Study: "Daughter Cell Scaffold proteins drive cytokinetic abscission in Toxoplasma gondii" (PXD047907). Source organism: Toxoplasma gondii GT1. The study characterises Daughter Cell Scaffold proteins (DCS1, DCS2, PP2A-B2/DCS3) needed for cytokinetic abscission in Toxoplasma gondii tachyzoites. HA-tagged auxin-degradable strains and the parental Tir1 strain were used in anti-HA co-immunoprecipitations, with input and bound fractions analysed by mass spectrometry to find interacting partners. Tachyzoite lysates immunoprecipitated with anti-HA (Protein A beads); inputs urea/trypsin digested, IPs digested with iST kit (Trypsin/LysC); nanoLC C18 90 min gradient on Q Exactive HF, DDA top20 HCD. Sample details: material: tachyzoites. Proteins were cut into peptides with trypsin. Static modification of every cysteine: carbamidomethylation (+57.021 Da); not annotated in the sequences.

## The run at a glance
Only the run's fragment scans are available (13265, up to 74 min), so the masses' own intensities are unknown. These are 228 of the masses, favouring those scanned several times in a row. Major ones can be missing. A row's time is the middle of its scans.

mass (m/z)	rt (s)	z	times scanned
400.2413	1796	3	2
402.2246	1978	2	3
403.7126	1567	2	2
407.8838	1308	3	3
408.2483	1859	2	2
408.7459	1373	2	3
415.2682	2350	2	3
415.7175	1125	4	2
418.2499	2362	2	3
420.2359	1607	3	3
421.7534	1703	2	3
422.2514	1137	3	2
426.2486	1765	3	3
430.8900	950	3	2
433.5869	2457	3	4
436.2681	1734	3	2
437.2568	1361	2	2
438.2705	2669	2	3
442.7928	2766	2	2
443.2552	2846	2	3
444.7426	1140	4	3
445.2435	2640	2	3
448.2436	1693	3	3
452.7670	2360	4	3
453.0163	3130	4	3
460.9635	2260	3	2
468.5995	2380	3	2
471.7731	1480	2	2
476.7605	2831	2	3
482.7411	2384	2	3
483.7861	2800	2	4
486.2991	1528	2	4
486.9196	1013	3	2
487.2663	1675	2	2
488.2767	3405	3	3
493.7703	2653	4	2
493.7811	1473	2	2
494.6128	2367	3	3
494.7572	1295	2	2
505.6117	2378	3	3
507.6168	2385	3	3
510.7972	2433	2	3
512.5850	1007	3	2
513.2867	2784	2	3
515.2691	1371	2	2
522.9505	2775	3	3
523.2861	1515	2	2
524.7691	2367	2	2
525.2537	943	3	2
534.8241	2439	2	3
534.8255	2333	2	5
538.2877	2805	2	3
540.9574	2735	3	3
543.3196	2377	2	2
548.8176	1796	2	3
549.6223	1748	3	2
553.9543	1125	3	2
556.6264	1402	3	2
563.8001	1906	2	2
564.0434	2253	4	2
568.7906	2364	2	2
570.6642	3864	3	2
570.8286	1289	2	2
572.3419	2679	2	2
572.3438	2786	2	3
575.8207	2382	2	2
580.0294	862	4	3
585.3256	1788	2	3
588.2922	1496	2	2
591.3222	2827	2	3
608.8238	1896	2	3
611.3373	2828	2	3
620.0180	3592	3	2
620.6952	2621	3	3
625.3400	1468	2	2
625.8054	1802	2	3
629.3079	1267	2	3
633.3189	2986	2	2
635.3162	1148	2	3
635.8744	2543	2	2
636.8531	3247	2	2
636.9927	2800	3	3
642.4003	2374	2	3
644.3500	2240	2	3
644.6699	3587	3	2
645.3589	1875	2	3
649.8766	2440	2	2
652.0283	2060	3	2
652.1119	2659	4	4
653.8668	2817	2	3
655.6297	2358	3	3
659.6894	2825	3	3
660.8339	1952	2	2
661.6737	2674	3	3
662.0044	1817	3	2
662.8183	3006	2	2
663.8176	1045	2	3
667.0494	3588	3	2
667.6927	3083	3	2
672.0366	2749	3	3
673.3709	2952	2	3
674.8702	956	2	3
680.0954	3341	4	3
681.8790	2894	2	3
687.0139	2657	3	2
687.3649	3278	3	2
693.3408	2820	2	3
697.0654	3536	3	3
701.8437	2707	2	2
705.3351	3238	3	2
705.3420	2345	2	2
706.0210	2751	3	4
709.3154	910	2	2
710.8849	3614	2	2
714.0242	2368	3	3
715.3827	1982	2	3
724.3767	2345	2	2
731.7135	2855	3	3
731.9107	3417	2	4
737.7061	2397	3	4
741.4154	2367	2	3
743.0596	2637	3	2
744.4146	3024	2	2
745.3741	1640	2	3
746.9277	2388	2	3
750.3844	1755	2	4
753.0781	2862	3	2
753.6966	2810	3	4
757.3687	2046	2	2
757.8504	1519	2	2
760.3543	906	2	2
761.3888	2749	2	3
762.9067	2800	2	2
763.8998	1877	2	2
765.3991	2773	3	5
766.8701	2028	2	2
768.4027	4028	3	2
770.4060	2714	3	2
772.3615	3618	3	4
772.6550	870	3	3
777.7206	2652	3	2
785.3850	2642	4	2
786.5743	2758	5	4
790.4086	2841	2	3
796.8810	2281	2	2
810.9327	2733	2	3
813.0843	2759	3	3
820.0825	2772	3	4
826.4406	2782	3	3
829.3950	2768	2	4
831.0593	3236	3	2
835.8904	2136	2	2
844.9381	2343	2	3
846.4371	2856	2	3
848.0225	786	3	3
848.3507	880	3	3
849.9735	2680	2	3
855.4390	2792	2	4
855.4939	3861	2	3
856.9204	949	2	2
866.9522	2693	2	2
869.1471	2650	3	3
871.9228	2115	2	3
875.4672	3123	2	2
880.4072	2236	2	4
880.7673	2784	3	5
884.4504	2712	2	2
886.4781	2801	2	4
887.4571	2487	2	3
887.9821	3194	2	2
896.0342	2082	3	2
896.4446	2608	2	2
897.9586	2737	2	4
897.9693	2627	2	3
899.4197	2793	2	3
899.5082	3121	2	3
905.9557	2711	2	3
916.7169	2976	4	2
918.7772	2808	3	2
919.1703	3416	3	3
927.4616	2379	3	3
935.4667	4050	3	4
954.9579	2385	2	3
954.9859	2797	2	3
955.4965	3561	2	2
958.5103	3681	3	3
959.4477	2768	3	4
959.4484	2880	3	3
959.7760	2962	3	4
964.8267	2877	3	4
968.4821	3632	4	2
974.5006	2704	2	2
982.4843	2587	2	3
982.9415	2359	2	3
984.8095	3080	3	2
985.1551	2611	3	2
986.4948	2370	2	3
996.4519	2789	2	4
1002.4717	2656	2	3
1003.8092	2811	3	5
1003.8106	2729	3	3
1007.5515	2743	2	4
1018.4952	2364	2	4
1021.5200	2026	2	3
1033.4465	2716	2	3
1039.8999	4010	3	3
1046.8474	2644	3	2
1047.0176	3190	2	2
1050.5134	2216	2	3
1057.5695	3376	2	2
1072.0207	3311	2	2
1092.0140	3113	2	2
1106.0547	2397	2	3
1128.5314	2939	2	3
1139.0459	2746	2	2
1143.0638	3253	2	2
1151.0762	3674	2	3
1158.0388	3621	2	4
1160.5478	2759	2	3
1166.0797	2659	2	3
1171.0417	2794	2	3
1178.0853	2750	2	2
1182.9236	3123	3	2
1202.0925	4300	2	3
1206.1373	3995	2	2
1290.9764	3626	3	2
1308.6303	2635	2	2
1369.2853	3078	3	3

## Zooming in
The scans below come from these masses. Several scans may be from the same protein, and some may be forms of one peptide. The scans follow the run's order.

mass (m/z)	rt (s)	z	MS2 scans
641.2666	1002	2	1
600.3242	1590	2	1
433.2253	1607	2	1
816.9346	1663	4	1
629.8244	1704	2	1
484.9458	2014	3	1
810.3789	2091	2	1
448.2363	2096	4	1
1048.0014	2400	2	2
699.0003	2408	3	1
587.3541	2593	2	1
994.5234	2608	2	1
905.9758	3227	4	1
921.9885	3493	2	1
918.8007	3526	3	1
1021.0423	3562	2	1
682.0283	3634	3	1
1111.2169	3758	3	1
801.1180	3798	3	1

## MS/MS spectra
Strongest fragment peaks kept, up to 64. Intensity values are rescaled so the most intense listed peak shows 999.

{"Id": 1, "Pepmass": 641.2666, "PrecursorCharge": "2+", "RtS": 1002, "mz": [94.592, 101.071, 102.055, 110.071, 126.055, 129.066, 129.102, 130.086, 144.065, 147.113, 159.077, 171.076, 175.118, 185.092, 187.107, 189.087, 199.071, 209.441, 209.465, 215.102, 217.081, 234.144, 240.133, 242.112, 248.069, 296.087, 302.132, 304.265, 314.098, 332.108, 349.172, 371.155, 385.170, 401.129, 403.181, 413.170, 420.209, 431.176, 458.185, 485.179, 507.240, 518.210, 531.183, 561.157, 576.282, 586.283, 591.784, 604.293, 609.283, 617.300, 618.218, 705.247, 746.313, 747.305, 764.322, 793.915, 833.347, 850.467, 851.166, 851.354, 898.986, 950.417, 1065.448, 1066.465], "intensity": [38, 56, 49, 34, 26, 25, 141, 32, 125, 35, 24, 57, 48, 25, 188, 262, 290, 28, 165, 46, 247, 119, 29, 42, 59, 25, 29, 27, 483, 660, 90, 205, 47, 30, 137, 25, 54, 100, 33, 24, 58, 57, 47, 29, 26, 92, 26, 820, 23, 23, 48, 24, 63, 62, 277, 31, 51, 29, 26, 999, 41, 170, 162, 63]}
Matched peaks: {"y1-H2O": 129.102, "y1-NH3": 130.086, "y1": 147.113, "internal SA": 159.077, "internal PS": 185.092, "internal VS": 187.107, "a2": 189.087, "b2-H2O": 199.071, "internal DV": 215.102, "b2": 217.081, "y2": 234.144, "internal SC": 248.069, "internal DVS": 302.132, "b3-H2O": 314.098, "b3": 332.108, "y3": 349.172, "internal PSAD": 371.155, "y4-NH3": 403.181, "b4-H2O": 413.170, "y4": 420.209, "b4": 431.176, "internal PSADS": 458.185, "y5": 507.240, "b5": 518.210, "y6-H2O": 586.283, "y6": 604.293, "y7-H2O": 746.313, "y7": 764.322, "y8-H2O": 833.347, "y8": 851.354, "y9": 950.417, "y10": 1065.448}
Peptide matches:
1. DTDVSCPSADSK 0.99

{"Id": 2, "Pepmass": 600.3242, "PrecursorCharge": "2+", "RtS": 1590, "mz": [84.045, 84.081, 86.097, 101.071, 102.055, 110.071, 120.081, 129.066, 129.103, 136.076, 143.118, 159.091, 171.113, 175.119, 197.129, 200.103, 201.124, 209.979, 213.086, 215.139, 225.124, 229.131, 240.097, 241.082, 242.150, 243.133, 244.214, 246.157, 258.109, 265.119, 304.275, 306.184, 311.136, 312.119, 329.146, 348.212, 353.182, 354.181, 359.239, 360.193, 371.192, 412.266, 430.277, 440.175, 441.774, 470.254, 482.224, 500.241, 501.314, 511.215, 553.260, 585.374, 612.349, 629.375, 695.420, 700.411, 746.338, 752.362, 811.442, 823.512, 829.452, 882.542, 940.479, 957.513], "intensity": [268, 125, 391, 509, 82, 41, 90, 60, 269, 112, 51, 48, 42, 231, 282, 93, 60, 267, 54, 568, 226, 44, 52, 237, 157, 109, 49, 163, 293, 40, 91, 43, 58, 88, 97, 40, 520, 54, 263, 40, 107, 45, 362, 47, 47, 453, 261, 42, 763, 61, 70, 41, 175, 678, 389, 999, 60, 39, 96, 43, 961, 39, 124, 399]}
Matched peaks: {"imm. E-H2O": 84.045, "imm. L/I": 86.097, "imm. Q": 101.071, "a1": 102.055, "y1": 175.119, "internal AQ": 200.103, "a2": 215.139, "b2-H2O": 225.124, "y2-NH3": 229.131, "internal QE-H2O": 240.097, "internal LQ": 242.150, "b2": 243.133, "y2": 246.157, "internal QE": 258.109, "internal QEA-H2O": 311.136, "internal QEA": 329.146, "b3-H2O": 353.182, "y3": 359.239, "b3": 371.192, "y4-H2O": 412.266, "y4": 430.277, "y9-H2O(2+)": 470.254, "b4-H2O": 482.224, "b4": 500.241, "y5": 501.314, "b5-H2O": 553.260, "y6-NH3": 612.349, "y6": 629.375, "y7": 700.411, "b7-H2O": 752.362, "y8-H2O": 811.442, "y8": 829.452, "y9-NH3": 940.479, "y9": 957.513}
Peptide matches:
1. ELQEAQAALAR 0.99

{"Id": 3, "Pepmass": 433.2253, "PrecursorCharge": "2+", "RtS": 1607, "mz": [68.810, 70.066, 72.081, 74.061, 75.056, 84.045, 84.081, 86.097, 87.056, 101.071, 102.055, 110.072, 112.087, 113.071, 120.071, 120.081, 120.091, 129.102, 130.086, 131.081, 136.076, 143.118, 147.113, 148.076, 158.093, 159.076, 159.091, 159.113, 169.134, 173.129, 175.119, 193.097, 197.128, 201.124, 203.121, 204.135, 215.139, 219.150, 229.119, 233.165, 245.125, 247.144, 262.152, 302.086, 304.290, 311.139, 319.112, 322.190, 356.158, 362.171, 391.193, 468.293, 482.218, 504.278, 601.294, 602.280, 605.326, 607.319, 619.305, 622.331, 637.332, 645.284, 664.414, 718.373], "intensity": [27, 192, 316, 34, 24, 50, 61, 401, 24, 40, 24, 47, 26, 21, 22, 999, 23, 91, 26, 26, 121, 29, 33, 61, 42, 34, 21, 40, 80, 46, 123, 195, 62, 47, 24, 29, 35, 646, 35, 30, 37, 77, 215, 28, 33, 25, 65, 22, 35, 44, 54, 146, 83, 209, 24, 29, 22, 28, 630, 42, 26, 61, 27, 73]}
Matched peaks: {"imm. V": 72.081, "imm. E-H2O": 84.045, "imm. L/I": 86.097, "imm. E": 102.055, "imm. R-NH3": 112.087, "imm. F": 120.081, "y1-NH3": 158.093, "y1": 175.119, "internal DL-CO": 201.124, "a2": 219.150, "internal DL": 229.119, "y2-NH3": 245.125, "b2": 247.144, "y2": 262.152, "b3": 362.171, "y3": 391.193, "y4": 504.278, "y5-H2O": 601.294, "y5-NH3": 602.280, "y5": 619.305, "y6": 718.373}
Peptide matches:
1. FVDLESR 0.99

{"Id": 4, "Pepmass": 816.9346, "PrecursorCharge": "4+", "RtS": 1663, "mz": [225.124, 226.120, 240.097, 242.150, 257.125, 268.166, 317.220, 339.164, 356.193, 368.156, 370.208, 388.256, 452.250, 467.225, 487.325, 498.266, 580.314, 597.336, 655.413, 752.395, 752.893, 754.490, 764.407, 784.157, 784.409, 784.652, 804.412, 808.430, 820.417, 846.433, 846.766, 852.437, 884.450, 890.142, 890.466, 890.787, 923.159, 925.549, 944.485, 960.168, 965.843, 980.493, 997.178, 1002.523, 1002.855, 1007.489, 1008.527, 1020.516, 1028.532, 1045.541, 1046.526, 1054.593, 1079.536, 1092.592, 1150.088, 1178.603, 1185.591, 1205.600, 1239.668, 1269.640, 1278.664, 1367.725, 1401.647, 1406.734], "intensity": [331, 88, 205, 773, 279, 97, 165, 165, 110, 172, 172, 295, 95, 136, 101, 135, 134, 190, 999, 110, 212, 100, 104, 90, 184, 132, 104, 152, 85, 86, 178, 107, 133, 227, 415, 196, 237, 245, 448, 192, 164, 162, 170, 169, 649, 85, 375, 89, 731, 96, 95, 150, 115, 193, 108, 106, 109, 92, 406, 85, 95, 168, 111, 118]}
Matched peaks: {"b2-NH3": 225.124, "b2": 242.150, "internal QQ": 257.125, "internal VPA": 268.166, "y3": 317.220, "internal QQV": 356.193, "b3": 370.208, "y4": 388.256, "y5": 487.325, "b4": 498.266, "b5-NH3": 580.314, "b5": 597.336, "y7": 655.413, "y15(2+)": 752.893, "y8": 754.490, "y17(2+)": 852.437, "y26(3+)": 890.142, "y27(3+)": 923.159, "y10": 925.549, "y19(2+)": 944.485, "y28(3+)": 965.843, "b29(3+)": 1002.523, "y29(3+)": 1008.527, "y21(2+)": 1028.532, "y11": 1054.593, "y22(2+)": 1092.592, "y23(2+)": 1150.088, "y24-NH3(2+)": 1205.600, "y13": 1239.668, "y25-NH3(2+)": 1269.640, "y14": 1367.725}
Peptide matches:
1. LQQQVLQQDKPAPSQAHQGQEGNVPAVAGIK 0.99

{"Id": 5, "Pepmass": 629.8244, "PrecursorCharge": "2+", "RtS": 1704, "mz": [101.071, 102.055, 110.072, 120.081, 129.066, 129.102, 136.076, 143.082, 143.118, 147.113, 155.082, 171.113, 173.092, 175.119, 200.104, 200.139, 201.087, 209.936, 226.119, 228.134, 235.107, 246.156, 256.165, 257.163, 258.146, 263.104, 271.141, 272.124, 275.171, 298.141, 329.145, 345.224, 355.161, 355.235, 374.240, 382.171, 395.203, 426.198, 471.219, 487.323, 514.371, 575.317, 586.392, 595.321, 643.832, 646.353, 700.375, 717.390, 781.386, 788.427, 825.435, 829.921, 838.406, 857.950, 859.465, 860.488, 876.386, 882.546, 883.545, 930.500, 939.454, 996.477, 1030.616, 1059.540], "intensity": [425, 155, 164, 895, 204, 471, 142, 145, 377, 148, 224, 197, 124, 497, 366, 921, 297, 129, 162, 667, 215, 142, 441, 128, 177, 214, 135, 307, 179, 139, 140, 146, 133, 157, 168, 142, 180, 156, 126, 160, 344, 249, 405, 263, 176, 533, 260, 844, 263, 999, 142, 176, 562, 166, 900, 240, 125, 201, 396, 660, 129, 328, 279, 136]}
Matched peaks: {"a2": 101.071, "imm. E": 102.055, "b2": 129.066, "y1": 175.119, "b3": 200.104, "y2-NH3": 257.163, "internal AAE": 272.124, "b4": 329.145, "y3": 345.224, "b5-H2O": 382.171, "b6": 471.219, "y5": 575.317, "y6": 646.353, "y7": 717.390, "y8": 788.427, "y9": 859.465, "y10": 930.500, "y11": 1059.540}
Peptide matches:
1. GAAEAAAAATEAVR 0.99

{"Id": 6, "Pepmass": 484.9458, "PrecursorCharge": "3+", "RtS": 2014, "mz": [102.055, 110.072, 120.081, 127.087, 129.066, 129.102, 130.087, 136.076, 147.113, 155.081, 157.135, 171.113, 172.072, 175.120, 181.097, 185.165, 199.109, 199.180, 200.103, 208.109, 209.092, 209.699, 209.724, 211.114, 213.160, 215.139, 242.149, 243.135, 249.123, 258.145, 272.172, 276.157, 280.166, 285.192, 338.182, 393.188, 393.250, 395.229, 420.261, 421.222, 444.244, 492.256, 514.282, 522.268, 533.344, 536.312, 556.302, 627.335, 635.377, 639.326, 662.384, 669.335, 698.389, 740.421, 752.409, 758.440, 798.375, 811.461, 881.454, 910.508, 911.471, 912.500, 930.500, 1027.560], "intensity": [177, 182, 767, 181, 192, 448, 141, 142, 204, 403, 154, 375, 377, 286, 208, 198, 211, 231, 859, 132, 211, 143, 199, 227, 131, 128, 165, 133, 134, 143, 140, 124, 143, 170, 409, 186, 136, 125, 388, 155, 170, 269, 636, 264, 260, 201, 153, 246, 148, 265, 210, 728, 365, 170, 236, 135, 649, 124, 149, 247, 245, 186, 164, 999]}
Matched peaks: {"imm. E": 102.055, "imm. H": 110.072, "imm. F": 120.081, "y1-H2O": 129.102, "y1-NH3": 130.087, "y1": 147.113, "b2": 171.113, "internal GAA": 200.103, "b3": 242.149, "y2-H2O": 258.145, "y2": 276.157, "internal PSAH": 393.188, "internal PSAHV": 492.256, "y9(2+)": 514.282, "y4": 536.312, "y5": 635.377, "internal PSAHVF": 639.326, "y8-H2O": 912.500, "y8": 930.500, "y9": 1027.560}
Peptide matches:
1. IGAALPSAHVFIEK 0.99

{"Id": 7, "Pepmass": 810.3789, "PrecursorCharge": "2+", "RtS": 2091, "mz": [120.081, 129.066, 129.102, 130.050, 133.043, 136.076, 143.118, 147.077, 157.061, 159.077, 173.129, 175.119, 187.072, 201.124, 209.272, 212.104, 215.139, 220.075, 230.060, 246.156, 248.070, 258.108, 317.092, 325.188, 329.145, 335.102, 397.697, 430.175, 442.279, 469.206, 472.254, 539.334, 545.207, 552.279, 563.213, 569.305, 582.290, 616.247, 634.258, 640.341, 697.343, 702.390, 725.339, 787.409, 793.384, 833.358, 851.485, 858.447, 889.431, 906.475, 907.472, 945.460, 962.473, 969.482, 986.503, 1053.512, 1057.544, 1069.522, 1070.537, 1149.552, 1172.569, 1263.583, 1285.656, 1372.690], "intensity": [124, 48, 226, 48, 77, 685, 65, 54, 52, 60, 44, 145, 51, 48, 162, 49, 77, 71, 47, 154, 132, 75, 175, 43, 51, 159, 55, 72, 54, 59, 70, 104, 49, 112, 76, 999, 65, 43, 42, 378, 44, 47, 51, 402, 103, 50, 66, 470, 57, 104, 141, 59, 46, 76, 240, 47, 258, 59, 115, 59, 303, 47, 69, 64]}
Matched peaks: {"imm. F": 120.081, "a1": 133.043, "internal DA-CO": 159.077, "internal SL-CO": 173.129, "y1": 175.119, "internal DA": 187.072, "internal SL": 201.124, "a2": 220.075, "b2-H2O": 230.060, "y2": 246.156, "b2": 248.070, "b3-H2O": 317.092, "b3": 335.102, "b4-H2O": 430.175, "y4": 472.254, "b5-H2O": 545.207, "y5-NH3": 552.279, "b5": 563.213, "y5": 569.305, "y6": 640.341, "y7": 787.409, "y8": 858.447, "y9-NH3": 969.482, "y9": 986.503, "y10": 1057.544, "y11": 1172.569, "y12": 1285.656, "y13": 1372.690}
Peptide matches:
1. CSSLDAQAFAPPEAR 0.99

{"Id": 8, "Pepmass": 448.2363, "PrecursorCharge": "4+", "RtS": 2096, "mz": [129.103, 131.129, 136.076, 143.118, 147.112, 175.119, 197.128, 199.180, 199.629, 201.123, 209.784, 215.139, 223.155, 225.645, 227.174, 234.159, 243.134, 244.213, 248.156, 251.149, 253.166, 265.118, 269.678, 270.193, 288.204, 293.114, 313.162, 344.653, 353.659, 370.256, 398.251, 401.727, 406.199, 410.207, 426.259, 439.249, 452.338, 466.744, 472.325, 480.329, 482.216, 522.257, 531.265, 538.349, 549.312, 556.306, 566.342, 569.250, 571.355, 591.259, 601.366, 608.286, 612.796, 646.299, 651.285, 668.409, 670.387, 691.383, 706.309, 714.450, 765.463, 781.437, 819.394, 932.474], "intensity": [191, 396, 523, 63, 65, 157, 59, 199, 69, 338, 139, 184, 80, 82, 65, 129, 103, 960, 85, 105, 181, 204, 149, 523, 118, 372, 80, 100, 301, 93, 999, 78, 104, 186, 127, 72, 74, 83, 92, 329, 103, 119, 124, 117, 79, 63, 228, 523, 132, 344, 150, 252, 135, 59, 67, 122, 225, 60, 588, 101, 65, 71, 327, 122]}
Matched peaks: {"imm. Y": 136.076, "y1": 175.119, "internal IL-CO": 199.180, "b3(2+)": 199.629, "internal EI-CO": 215.139, "internal LH-CO": 223.155, "internal IL": 227.174, "internal EI": 243.134, "b4(2+)": 248.156, "internal LH": 251.149, "b2-NH3": 253.166, "internal YE-CO": 265.118, "b2": 270.193, "internal YE": 293.114, "y5-H2O(2+)": 344.653, "y5(2+)": 353.659, "a3": 370.256, "b3": 398.251, "internal YEI": 406.199, "y7(2+)": 466.744, "y3": 482.216, "y8-H2O(2+)": 522.257, "y8(2+)": 531.265, "a5": 538.349, "b5-NH3": 549.312, "b5": 566.342, "y4": 569.250, "y9(2+)": 612.796, "y5": 706.309, "y6": 819.394, "y7": 932.474}
Peptide matches:
1. IRQPAYEILHSFCR 0.99

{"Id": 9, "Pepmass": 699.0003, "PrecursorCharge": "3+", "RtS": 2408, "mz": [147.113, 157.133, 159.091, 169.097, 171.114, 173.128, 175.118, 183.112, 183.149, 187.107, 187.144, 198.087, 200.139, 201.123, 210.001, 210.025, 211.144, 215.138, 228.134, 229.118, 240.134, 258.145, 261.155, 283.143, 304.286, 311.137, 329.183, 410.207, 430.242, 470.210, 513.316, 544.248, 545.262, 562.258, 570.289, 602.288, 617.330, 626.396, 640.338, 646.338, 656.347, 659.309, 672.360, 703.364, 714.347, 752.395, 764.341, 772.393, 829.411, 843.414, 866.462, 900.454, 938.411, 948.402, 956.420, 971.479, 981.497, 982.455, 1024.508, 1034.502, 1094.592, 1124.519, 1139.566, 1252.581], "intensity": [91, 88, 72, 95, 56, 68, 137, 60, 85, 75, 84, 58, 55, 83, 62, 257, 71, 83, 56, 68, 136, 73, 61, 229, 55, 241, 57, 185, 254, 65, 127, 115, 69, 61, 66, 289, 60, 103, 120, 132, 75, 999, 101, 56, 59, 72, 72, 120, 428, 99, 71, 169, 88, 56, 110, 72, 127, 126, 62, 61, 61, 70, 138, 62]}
Matched peaks: {"internal PA": 169.097, "internal GI": 171.114, "internal VE-CO": 201.123, "internal GIG": 228.134, "internal VE": 229.118, "internal PAA": 240.134, "a2": 283.143, "b2": 311.137, "b3": 410.207, "y4": 430.242, "y5": 545.262, "y13(2+)": 570.289, "y6": 602.288, "y7": 659.309, "y8": 772.393, "y9": 829.411, "y18(2+)": 843.414, "y10": 900.454, "b8-H2O": 938.411, "b8": 956.420, "y11": 971.479, "y12-H2O": 1024.508, "b10": 1124.519, "y13": 1139.566}
Peptide matches:
1. YFVVECASPAAAGIGGDSARP 0.99

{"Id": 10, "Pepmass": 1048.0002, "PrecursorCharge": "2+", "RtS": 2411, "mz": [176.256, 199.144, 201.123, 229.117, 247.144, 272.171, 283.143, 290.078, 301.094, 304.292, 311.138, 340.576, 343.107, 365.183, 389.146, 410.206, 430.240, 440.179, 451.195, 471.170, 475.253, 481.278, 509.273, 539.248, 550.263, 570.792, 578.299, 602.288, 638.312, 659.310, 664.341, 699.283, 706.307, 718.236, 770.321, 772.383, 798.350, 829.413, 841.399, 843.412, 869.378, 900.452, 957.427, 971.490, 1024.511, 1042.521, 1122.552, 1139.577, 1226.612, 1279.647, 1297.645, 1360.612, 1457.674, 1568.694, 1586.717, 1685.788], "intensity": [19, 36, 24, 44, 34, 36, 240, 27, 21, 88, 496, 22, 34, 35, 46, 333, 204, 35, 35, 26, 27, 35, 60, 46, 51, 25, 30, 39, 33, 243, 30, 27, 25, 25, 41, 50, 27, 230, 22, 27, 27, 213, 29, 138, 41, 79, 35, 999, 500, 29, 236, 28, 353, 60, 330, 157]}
The same neutral mass as scan 9, in a different charge state and at about the same time. Recurring here: that scan's b3, y4, y6, y7, y9, y10, y11 and y13.
Matched peaks: {"internal VV": 199.144, "internal VE-CO": 201.123, "internal VE": 229.117, "internal FV": 247.144, "y2": 272.171, "a2": 283.143, "internal EC": 290.078, "b2": 311.138, "internal VEC": 389.146, "b3": 410.206, "y4": 430.240, "internal FVVE": 475.253, "a4": 481.278, "b4": 509.273, "y6": 602.288, "b5": 638.312, "y7": 659.310, "b6": 798.350, "y9": 829.413, "b7": 869.378, "y10": 900.452, "y11": 971.490, "y12-H2O": 1024.511, "y12": 1042.521, "y13-NH3": 1122.552, "y13": 1139.577, "y14": 1226.612, "y15-H2O": 1279.647, "y15": 1297.645, "y16": 1457.674, "y17-H2O": 1568.694, "y17": 1586.717, "y18": 1685.788}
Peptide matches:
1. YFVVECASPAAAGIGGDSARP 0.99

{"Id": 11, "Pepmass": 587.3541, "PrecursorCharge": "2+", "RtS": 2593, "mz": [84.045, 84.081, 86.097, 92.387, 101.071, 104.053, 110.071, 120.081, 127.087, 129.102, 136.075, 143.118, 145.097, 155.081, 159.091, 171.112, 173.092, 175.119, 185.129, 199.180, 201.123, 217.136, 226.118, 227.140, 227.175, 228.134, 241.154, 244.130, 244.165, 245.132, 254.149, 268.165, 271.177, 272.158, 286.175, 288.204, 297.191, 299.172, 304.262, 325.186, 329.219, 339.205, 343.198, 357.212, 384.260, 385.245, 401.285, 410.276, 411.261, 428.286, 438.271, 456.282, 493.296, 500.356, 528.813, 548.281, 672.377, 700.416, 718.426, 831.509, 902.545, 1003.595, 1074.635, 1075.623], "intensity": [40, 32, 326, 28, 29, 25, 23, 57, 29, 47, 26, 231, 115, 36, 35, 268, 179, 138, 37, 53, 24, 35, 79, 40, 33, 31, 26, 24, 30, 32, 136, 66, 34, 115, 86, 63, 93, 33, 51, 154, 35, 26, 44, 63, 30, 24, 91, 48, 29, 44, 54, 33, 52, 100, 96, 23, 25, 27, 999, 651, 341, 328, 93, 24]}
Matched peaks: {"imm. L/I": 86.097, "imm. M": 104.053, "a2": 143.118, "internal AT-CO": 145.097, "internal AT-H2O": 155.081, "b2": 171.112, "internal AT": 173.092, "y1": 175.119, "internal AL": 185.129, "internal IL-CO": 199.180, "internal LM-CO": 217.136, "internal ATA-H2O": 226.118, "internal IL": 227.175, "internal ATA": 244.130, "a3": 244.165, "internal LM": 245.132, "b3-H2O": 254.149, "internal TAL-H2O": 268.165, "y2-NH3": 271.177, "b3": 272.158, "internal TAL": 286.175, "y2": 288.204, "b4-H2O": 325.186, "b4": 343.198, "internal ATAL": 357.212, "y3-NH3": 384.260, "y3": 401.285, "a5": 428.286, "b5-H2O": 438.271, "b5": 456.282, "y9-H2O(2+)": 493.296, "y4": 500.356, "y10-H2O(2+)": 528.813, "y6-H2O": 700.416, "y6": 718.426, "y7": 831.509, "y8": 902.545, "y9": 1003.595, "y10": 1074.635}
Peptide matches:
1. VATALMSVILR 0.99

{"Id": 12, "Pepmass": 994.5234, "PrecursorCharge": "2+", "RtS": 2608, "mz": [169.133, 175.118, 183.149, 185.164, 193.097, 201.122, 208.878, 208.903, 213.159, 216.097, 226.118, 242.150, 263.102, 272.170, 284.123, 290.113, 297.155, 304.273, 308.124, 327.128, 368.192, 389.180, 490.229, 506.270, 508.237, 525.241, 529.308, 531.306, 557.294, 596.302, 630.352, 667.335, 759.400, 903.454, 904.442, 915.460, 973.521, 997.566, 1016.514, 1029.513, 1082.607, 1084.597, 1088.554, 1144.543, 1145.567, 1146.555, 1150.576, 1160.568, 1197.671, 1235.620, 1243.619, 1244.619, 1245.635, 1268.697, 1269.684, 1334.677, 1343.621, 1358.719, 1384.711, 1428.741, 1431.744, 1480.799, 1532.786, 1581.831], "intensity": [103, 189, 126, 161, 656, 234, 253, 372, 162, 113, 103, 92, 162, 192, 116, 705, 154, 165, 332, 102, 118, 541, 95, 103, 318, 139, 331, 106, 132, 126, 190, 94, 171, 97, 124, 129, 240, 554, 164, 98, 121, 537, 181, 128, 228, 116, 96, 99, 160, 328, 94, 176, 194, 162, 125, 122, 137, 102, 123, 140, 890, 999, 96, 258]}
Matched peaks: {"y1": 175.118, "a2": 185.164, "b2": 213.159, "y5": 529.308, "b5": 557.294, "y6": 630.352, "y7": 759.400, "y9": 973.521, "y10": 1088.554, "y11": 1235.620, "y12": 1334.677, "y13": 1431.744, "y14": 1532.786}
Peptide matches:
1. VLENTPVFDTLETPGLSR 0.99

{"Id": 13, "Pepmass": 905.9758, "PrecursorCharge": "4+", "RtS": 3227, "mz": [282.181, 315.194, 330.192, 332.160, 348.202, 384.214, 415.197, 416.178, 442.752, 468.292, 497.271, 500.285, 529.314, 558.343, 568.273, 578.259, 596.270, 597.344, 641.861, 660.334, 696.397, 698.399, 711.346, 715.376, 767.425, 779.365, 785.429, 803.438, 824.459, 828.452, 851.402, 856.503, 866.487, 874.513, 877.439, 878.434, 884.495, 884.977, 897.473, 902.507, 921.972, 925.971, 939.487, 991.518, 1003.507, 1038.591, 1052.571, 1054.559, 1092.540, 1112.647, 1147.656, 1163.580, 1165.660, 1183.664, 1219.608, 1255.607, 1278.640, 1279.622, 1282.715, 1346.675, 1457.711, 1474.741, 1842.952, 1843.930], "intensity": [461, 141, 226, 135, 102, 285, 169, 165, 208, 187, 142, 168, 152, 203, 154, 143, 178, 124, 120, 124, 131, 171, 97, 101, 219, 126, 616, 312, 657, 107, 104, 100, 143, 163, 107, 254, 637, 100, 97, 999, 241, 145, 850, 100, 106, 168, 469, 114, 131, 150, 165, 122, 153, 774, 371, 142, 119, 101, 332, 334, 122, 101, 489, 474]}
Matched peaks: -
Peptide matches: not identified

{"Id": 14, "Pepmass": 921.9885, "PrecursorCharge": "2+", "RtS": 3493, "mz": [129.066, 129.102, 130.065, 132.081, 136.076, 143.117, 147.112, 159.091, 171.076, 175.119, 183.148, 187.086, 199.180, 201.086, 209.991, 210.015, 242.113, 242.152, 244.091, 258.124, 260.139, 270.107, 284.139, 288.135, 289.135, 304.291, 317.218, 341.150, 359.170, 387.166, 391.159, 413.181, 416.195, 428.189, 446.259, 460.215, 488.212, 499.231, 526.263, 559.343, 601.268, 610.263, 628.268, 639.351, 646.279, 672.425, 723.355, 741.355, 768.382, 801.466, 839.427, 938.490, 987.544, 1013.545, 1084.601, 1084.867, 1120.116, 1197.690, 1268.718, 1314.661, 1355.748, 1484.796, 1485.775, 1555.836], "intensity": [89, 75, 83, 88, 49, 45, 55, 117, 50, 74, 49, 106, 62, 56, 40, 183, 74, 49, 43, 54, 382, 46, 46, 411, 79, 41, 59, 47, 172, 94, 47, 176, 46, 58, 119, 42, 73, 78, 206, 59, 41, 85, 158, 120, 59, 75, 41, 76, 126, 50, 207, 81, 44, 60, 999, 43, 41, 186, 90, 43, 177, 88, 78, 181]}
Matched peaks: {"y1-H2O": 129.102, "y1": 147.112, "imm. W": 159.091, "internal AE": 201.086, "internal WA": 258.124, "a2": 260.139, "internal PW": 284.139, "b2": 288.135, "y3": 317.218, "b3": 359.170, "internal WAE": 387.166, "internal PWE": 413.181, "y4": 446.259, "a4": 460.215, "b4": 488.212, "internal LPWE": 526.263, "y5": 559.343, "b6-H2O": 628.268, "internal PWELI": 639.351, "b6": 646.279, "y6": 672.425, "b7-H2O": 741.355, "y7": 801.466, "y8": 987.544, "y9": 1084.601, "y10": 1197.690, "y11": 1268.718, "y12": 1355.748, "y13": 1484.796, "y14": 1555.836}
Peptide matches:
1. TWAESALPWELIEAVK 0.99

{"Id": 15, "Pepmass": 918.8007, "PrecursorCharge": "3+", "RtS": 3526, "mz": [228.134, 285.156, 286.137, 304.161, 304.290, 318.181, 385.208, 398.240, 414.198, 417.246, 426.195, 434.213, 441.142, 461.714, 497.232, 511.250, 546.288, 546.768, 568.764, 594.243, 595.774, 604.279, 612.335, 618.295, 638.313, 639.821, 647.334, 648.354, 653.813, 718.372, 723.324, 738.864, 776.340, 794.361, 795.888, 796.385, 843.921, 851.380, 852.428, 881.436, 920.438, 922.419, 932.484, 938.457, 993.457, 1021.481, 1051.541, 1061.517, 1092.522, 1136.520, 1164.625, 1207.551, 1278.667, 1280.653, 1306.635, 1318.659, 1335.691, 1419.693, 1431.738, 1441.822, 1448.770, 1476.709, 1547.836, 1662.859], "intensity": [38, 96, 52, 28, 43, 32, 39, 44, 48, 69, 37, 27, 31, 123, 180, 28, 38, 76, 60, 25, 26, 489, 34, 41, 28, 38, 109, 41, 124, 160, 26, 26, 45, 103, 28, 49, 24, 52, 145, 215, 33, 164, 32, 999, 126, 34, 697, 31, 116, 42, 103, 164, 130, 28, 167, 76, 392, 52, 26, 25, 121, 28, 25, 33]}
Matched peaks: {"internal NL": 228.134, "internal IGN": 285.156, "internal AVD": 286.137, "y2": 304.161, "internal AVDV": 385.208, "internal IGNL": 398.240, "internal QAVD": 414.198, "y3": 417.246, "b4": 434.213, "b8(2+)": 461.714, "b9(2+)": 497.232, "y4": 546.288, "b10(2+)": 546.768, "b5": 594.243, "b11(2+)": 604.279, "y5": 647.334, "b12(2+)": 653.813, "y6": 718.372, "internal PQHCSI": 723.324, "b14(2+)": 738.864, "b7": 794.361, "b15(2+)": 795.888, "b15(2+) isotope": 796.385, "b16-NH3(2+)": 843.921, "b16(2+)": 852.428, "y7": 881.436, "y8-H2O": 920.438, "b8": 922.419, "y8": 938.457, "b9": 993.457, "y9": 1051.541, "b10": 1092.522, "y10": 1164.625, "b11": 1207.551, "y11": 1278.667, "y12-NH3": 1318.659, "y12": 1335.691, "b13": 1419.693, "y13-NH3": 1431.738, "y13": 1448.770, "y14": 1547.836, "y15": 1662.859}
Peptide matches:
1. APQHCSIQAVDVIGNLIGYATELER 0.99

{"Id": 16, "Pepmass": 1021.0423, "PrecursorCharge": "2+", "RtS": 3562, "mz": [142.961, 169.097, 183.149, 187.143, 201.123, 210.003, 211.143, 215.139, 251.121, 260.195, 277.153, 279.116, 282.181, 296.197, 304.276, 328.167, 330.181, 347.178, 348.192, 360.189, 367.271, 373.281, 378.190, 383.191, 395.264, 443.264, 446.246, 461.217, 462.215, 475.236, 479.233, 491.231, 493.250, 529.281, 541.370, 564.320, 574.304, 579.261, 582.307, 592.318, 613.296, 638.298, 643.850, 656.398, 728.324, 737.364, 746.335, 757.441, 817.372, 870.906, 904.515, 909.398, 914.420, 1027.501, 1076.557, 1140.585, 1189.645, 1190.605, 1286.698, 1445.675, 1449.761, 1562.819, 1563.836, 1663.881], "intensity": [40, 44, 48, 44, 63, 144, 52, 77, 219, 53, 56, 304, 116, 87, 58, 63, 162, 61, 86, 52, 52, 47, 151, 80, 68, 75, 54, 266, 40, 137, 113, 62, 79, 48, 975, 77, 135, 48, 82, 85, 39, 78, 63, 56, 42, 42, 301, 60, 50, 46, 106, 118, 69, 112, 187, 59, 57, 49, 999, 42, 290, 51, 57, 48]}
Matched peaks: {"internal PA": 169.097, "internal PL-CO": 183.149, "internal TL-CO": 187.143, "internal VT": 201.123, "internal PL": 211.143, "internal TL": 215.139, "a2": 251.121, "y2": 260.195, "internal LY": 277.153, "b2": 279.116, "internal PAL": 282.181, "internal FVT-H2O": 330.181, "internal FVT": 348.192, "y3": 373.281, "b3": 378.190, "internal PLGD": 383.191, "internal PALL": 395.264, "b4-H2O": 461.217, "b4": 479.233, "y5": 541.370, "a5": 564.320, "b5-H2O": 574.304, "b5": 592.318, "y12(2+)": 643.850, "y6": 656.398, "b6-H2O": 737.364, "y7": 757.441, "y8": 904.515, "y10": 1076.557, "y11": 1189.645, "y12": 1286.698, "y13": 1449.761, "y15": 1663.881}
Peptide matches:
1. MFVTLYPLGDFTDPALLK 0.99

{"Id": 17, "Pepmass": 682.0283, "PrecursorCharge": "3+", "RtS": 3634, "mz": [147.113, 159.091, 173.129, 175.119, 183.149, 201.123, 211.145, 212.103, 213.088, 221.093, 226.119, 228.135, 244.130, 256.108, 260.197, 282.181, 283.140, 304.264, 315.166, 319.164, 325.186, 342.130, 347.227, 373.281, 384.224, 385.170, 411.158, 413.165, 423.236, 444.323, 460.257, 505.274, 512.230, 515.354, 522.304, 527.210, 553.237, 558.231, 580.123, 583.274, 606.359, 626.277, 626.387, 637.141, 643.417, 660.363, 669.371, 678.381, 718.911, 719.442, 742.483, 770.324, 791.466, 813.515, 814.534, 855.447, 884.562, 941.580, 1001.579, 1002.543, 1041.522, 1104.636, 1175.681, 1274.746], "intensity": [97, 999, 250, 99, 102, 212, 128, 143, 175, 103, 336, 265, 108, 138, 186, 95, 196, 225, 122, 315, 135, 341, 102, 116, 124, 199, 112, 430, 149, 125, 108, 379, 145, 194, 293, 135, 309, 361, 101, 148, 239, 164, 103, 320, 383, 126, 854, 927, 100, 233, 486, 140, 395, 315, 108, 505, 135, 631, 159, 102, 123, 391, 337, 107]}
Matched peaks: -
Peptide matches: no peptide assigned
Some peaks fit a peptide that may have been co-isolated: LPIAPNIPANWWFVTFR (3+), giving y1 175.119, b2 211.145, y3 423.236, y4 522.304, b6 606.359, y5 669.371, b7 719.442, y6 855.447, b10 1001.579

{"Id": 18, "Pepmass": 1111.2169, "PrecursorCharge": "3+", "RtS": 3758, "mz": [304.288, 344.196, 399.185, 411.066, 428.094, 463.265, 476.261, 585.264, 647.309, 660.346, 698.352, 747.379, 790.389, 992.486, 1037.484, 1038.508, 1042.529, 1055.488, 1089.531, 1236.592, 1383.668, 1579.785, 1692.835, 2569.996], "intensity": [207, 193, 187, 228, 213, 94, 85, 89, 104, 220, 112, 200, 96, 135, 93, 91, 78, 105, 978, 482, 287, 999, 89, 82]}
Matched peaks: {"internal PVF": 344.196, "internal PTAE": 399.185, "y4": 476.261, "internal PTAEW": 585.264, "y6": 660.346, "internal PTAEWL": 698.352, "y7": 747.379, "y15(2+)": 790.389, "y10": 992.486, "b10-H2O": 1037.484, "y11": 1089.531, "y12": 1236.592, "y13": 1383.668, "y15": 1579.785}
Peptide matches:
1. FVTTSDVSFAPTAEWLPVFFPSSASPSPGFR 0.90

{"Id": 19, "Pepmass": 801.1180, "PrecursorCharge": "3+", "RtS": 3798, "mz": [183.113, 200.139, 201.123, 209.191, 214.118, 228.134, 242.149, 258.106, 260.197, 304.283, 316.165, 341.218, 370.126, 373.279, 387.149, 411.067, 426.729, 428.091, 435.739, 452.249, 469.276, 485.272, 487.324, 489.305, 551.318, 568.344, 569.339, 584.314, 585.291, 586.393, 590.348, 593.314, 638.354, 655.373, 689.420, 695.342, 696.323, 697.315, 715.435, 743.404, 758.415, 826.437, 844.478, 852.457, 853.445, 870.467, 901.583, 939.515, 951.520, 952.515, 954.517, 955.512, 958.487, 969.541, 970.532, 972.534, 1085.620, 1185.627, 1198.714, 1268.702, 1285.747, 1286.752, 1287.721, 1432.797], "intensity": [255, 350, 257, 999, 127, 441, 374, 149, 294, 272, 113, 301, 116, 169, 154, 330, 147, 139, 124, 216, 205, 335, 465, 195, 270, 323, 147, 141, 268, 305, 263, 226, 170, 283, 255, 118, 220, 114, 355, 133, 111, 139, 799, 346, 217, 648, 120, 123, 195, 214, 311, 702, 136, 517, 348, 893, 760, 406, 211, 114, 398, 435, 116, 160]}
Matched peaks: {"internal SL-H2O": 183.113, "a2": 200.139, "internal SL": 201.123, "internal VN": 214.118, "b2": 228.134, "internal IQ": 242.149, "internal QE": 258.106, "y2": 260.197, "b3": 341.218, "y3": 373.279, "internal QEE": 387.149, "b4-NH3": 452.249, "b4": 469.276, "y4": 487.324, "b5-NH3": 551.318, "b5": 568.344, "y5": 586.393, "b6-NH3": 638.354, "b6": 655.373, "y6": 715.435, "y7": 844.478, "b8-H2O": 852.457, "b8-NH3": 853.445, "b8": 870.467, "b9-H2O": 951.520, "b9-NH3": 952.515, "y8-H2O": 954.517, "y8-NH3": 955.512, "b9": 969.541, "y8": 972.534, "y9": 1085.620, "b11-H2O": 1185.627, "y10": 1198.714, "y11-NH3": 1268.702, "y12": 1432.797}
Peptide matches:
1. QVIQVSSQVFSLLQEEVNLLK 0.99

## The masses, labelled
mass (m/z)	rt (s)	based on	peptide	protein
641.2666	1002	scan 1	DTDVSCPSADSK	Uncharacterized protein (S7WBE3)
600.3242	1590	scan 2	ELQEAQAALAR	SAC3/GANP family protein (S7V0I3)
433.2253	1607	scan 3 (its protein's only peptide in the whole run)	FVDLESR	Prefoldin subunit protein (S7UQQ5) (rests on one peptide)
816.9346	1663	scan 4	LQQQVLQQDKPAPSQAHQGQEGNVPAVAGIK	Uncharacterized protein (S7WBE3)
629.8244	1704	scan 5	GAAEAAAAATEAVR	RNA helicase (S7VTJ1)
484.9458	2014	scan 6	IGAALPSAHVFIEK	SAC3/GANP family protein (S7V0I3)
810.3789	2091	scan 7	CSSLDAQAFAPPEAR	Uncharacterized protein (S7WBE3)
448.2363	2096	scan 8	IRQPAYEILHSFCR	Uncharacterized protein (S7WBE3)
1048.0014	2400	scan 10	YFVVECASPAAAGIGGDSARP	Uncharacterized protein (S7WBE3)
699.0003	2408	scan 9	YFVVECASPAAAGIGGDSARP	Uncharacterized protein (S7WBE3)
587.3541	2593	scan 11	VATALMSVILR	Uncharacterized protein (S7WBE3)
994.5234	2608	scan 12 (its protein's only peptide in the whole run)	VLENTPVFDTLETPGLSR	Endonuclease/exonuclease/phosphatase family protein (S7UV63) (rests on one peptide)
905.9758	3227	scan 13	no label	-
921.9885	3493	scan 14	TWAESALPWELIEAVK	RNA helicase (S7VTJ1)
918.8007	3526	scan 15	APQHCSIQAVDVIGNLIGYATELER	SAC3/GANP family protein (S7V0I3)
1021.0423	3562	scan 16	MFVTLYPLGDFTDPALLK	SAC3/GANP family protein (S7V0I3)
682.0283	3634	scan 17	no label	-
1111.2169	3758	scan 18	FVTTSDVSFAPTAEWLPVFFPSSASPSPGFR	Uncharacterized protein (S7WBE3)
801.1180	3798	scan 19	QVIQVSSQVFSLLQEEVNLLK	Uncharacterized protein (S7WBE3)

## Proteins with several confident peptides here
- Scans 1, 4, 7, 8, 9, 10, 11, 18 and 19: 8 peptides of Uncharacterized protein (TGGT1_235160, S7WBE3). These scans cover residues 308-322, 351-381, 597-607, 646-676, 707-718, 848-868, 1312-1325 and 1525-1545 of its 1545 residues.
- Scans 2, 6, 15 and 16: 4 peptides of SAC3/GANP family protein (TGGT1_250830, S7V0I3). These scans cover residues 13-23, 46-63, 206-219 and 350-374 of its 376 residues.
- Scans 5 and 14: 2 peptides of RNA helicase (TGGT1_298020, S7VTJ1). These scans cover residues 667-680 and 738-753 of its 1158 residues.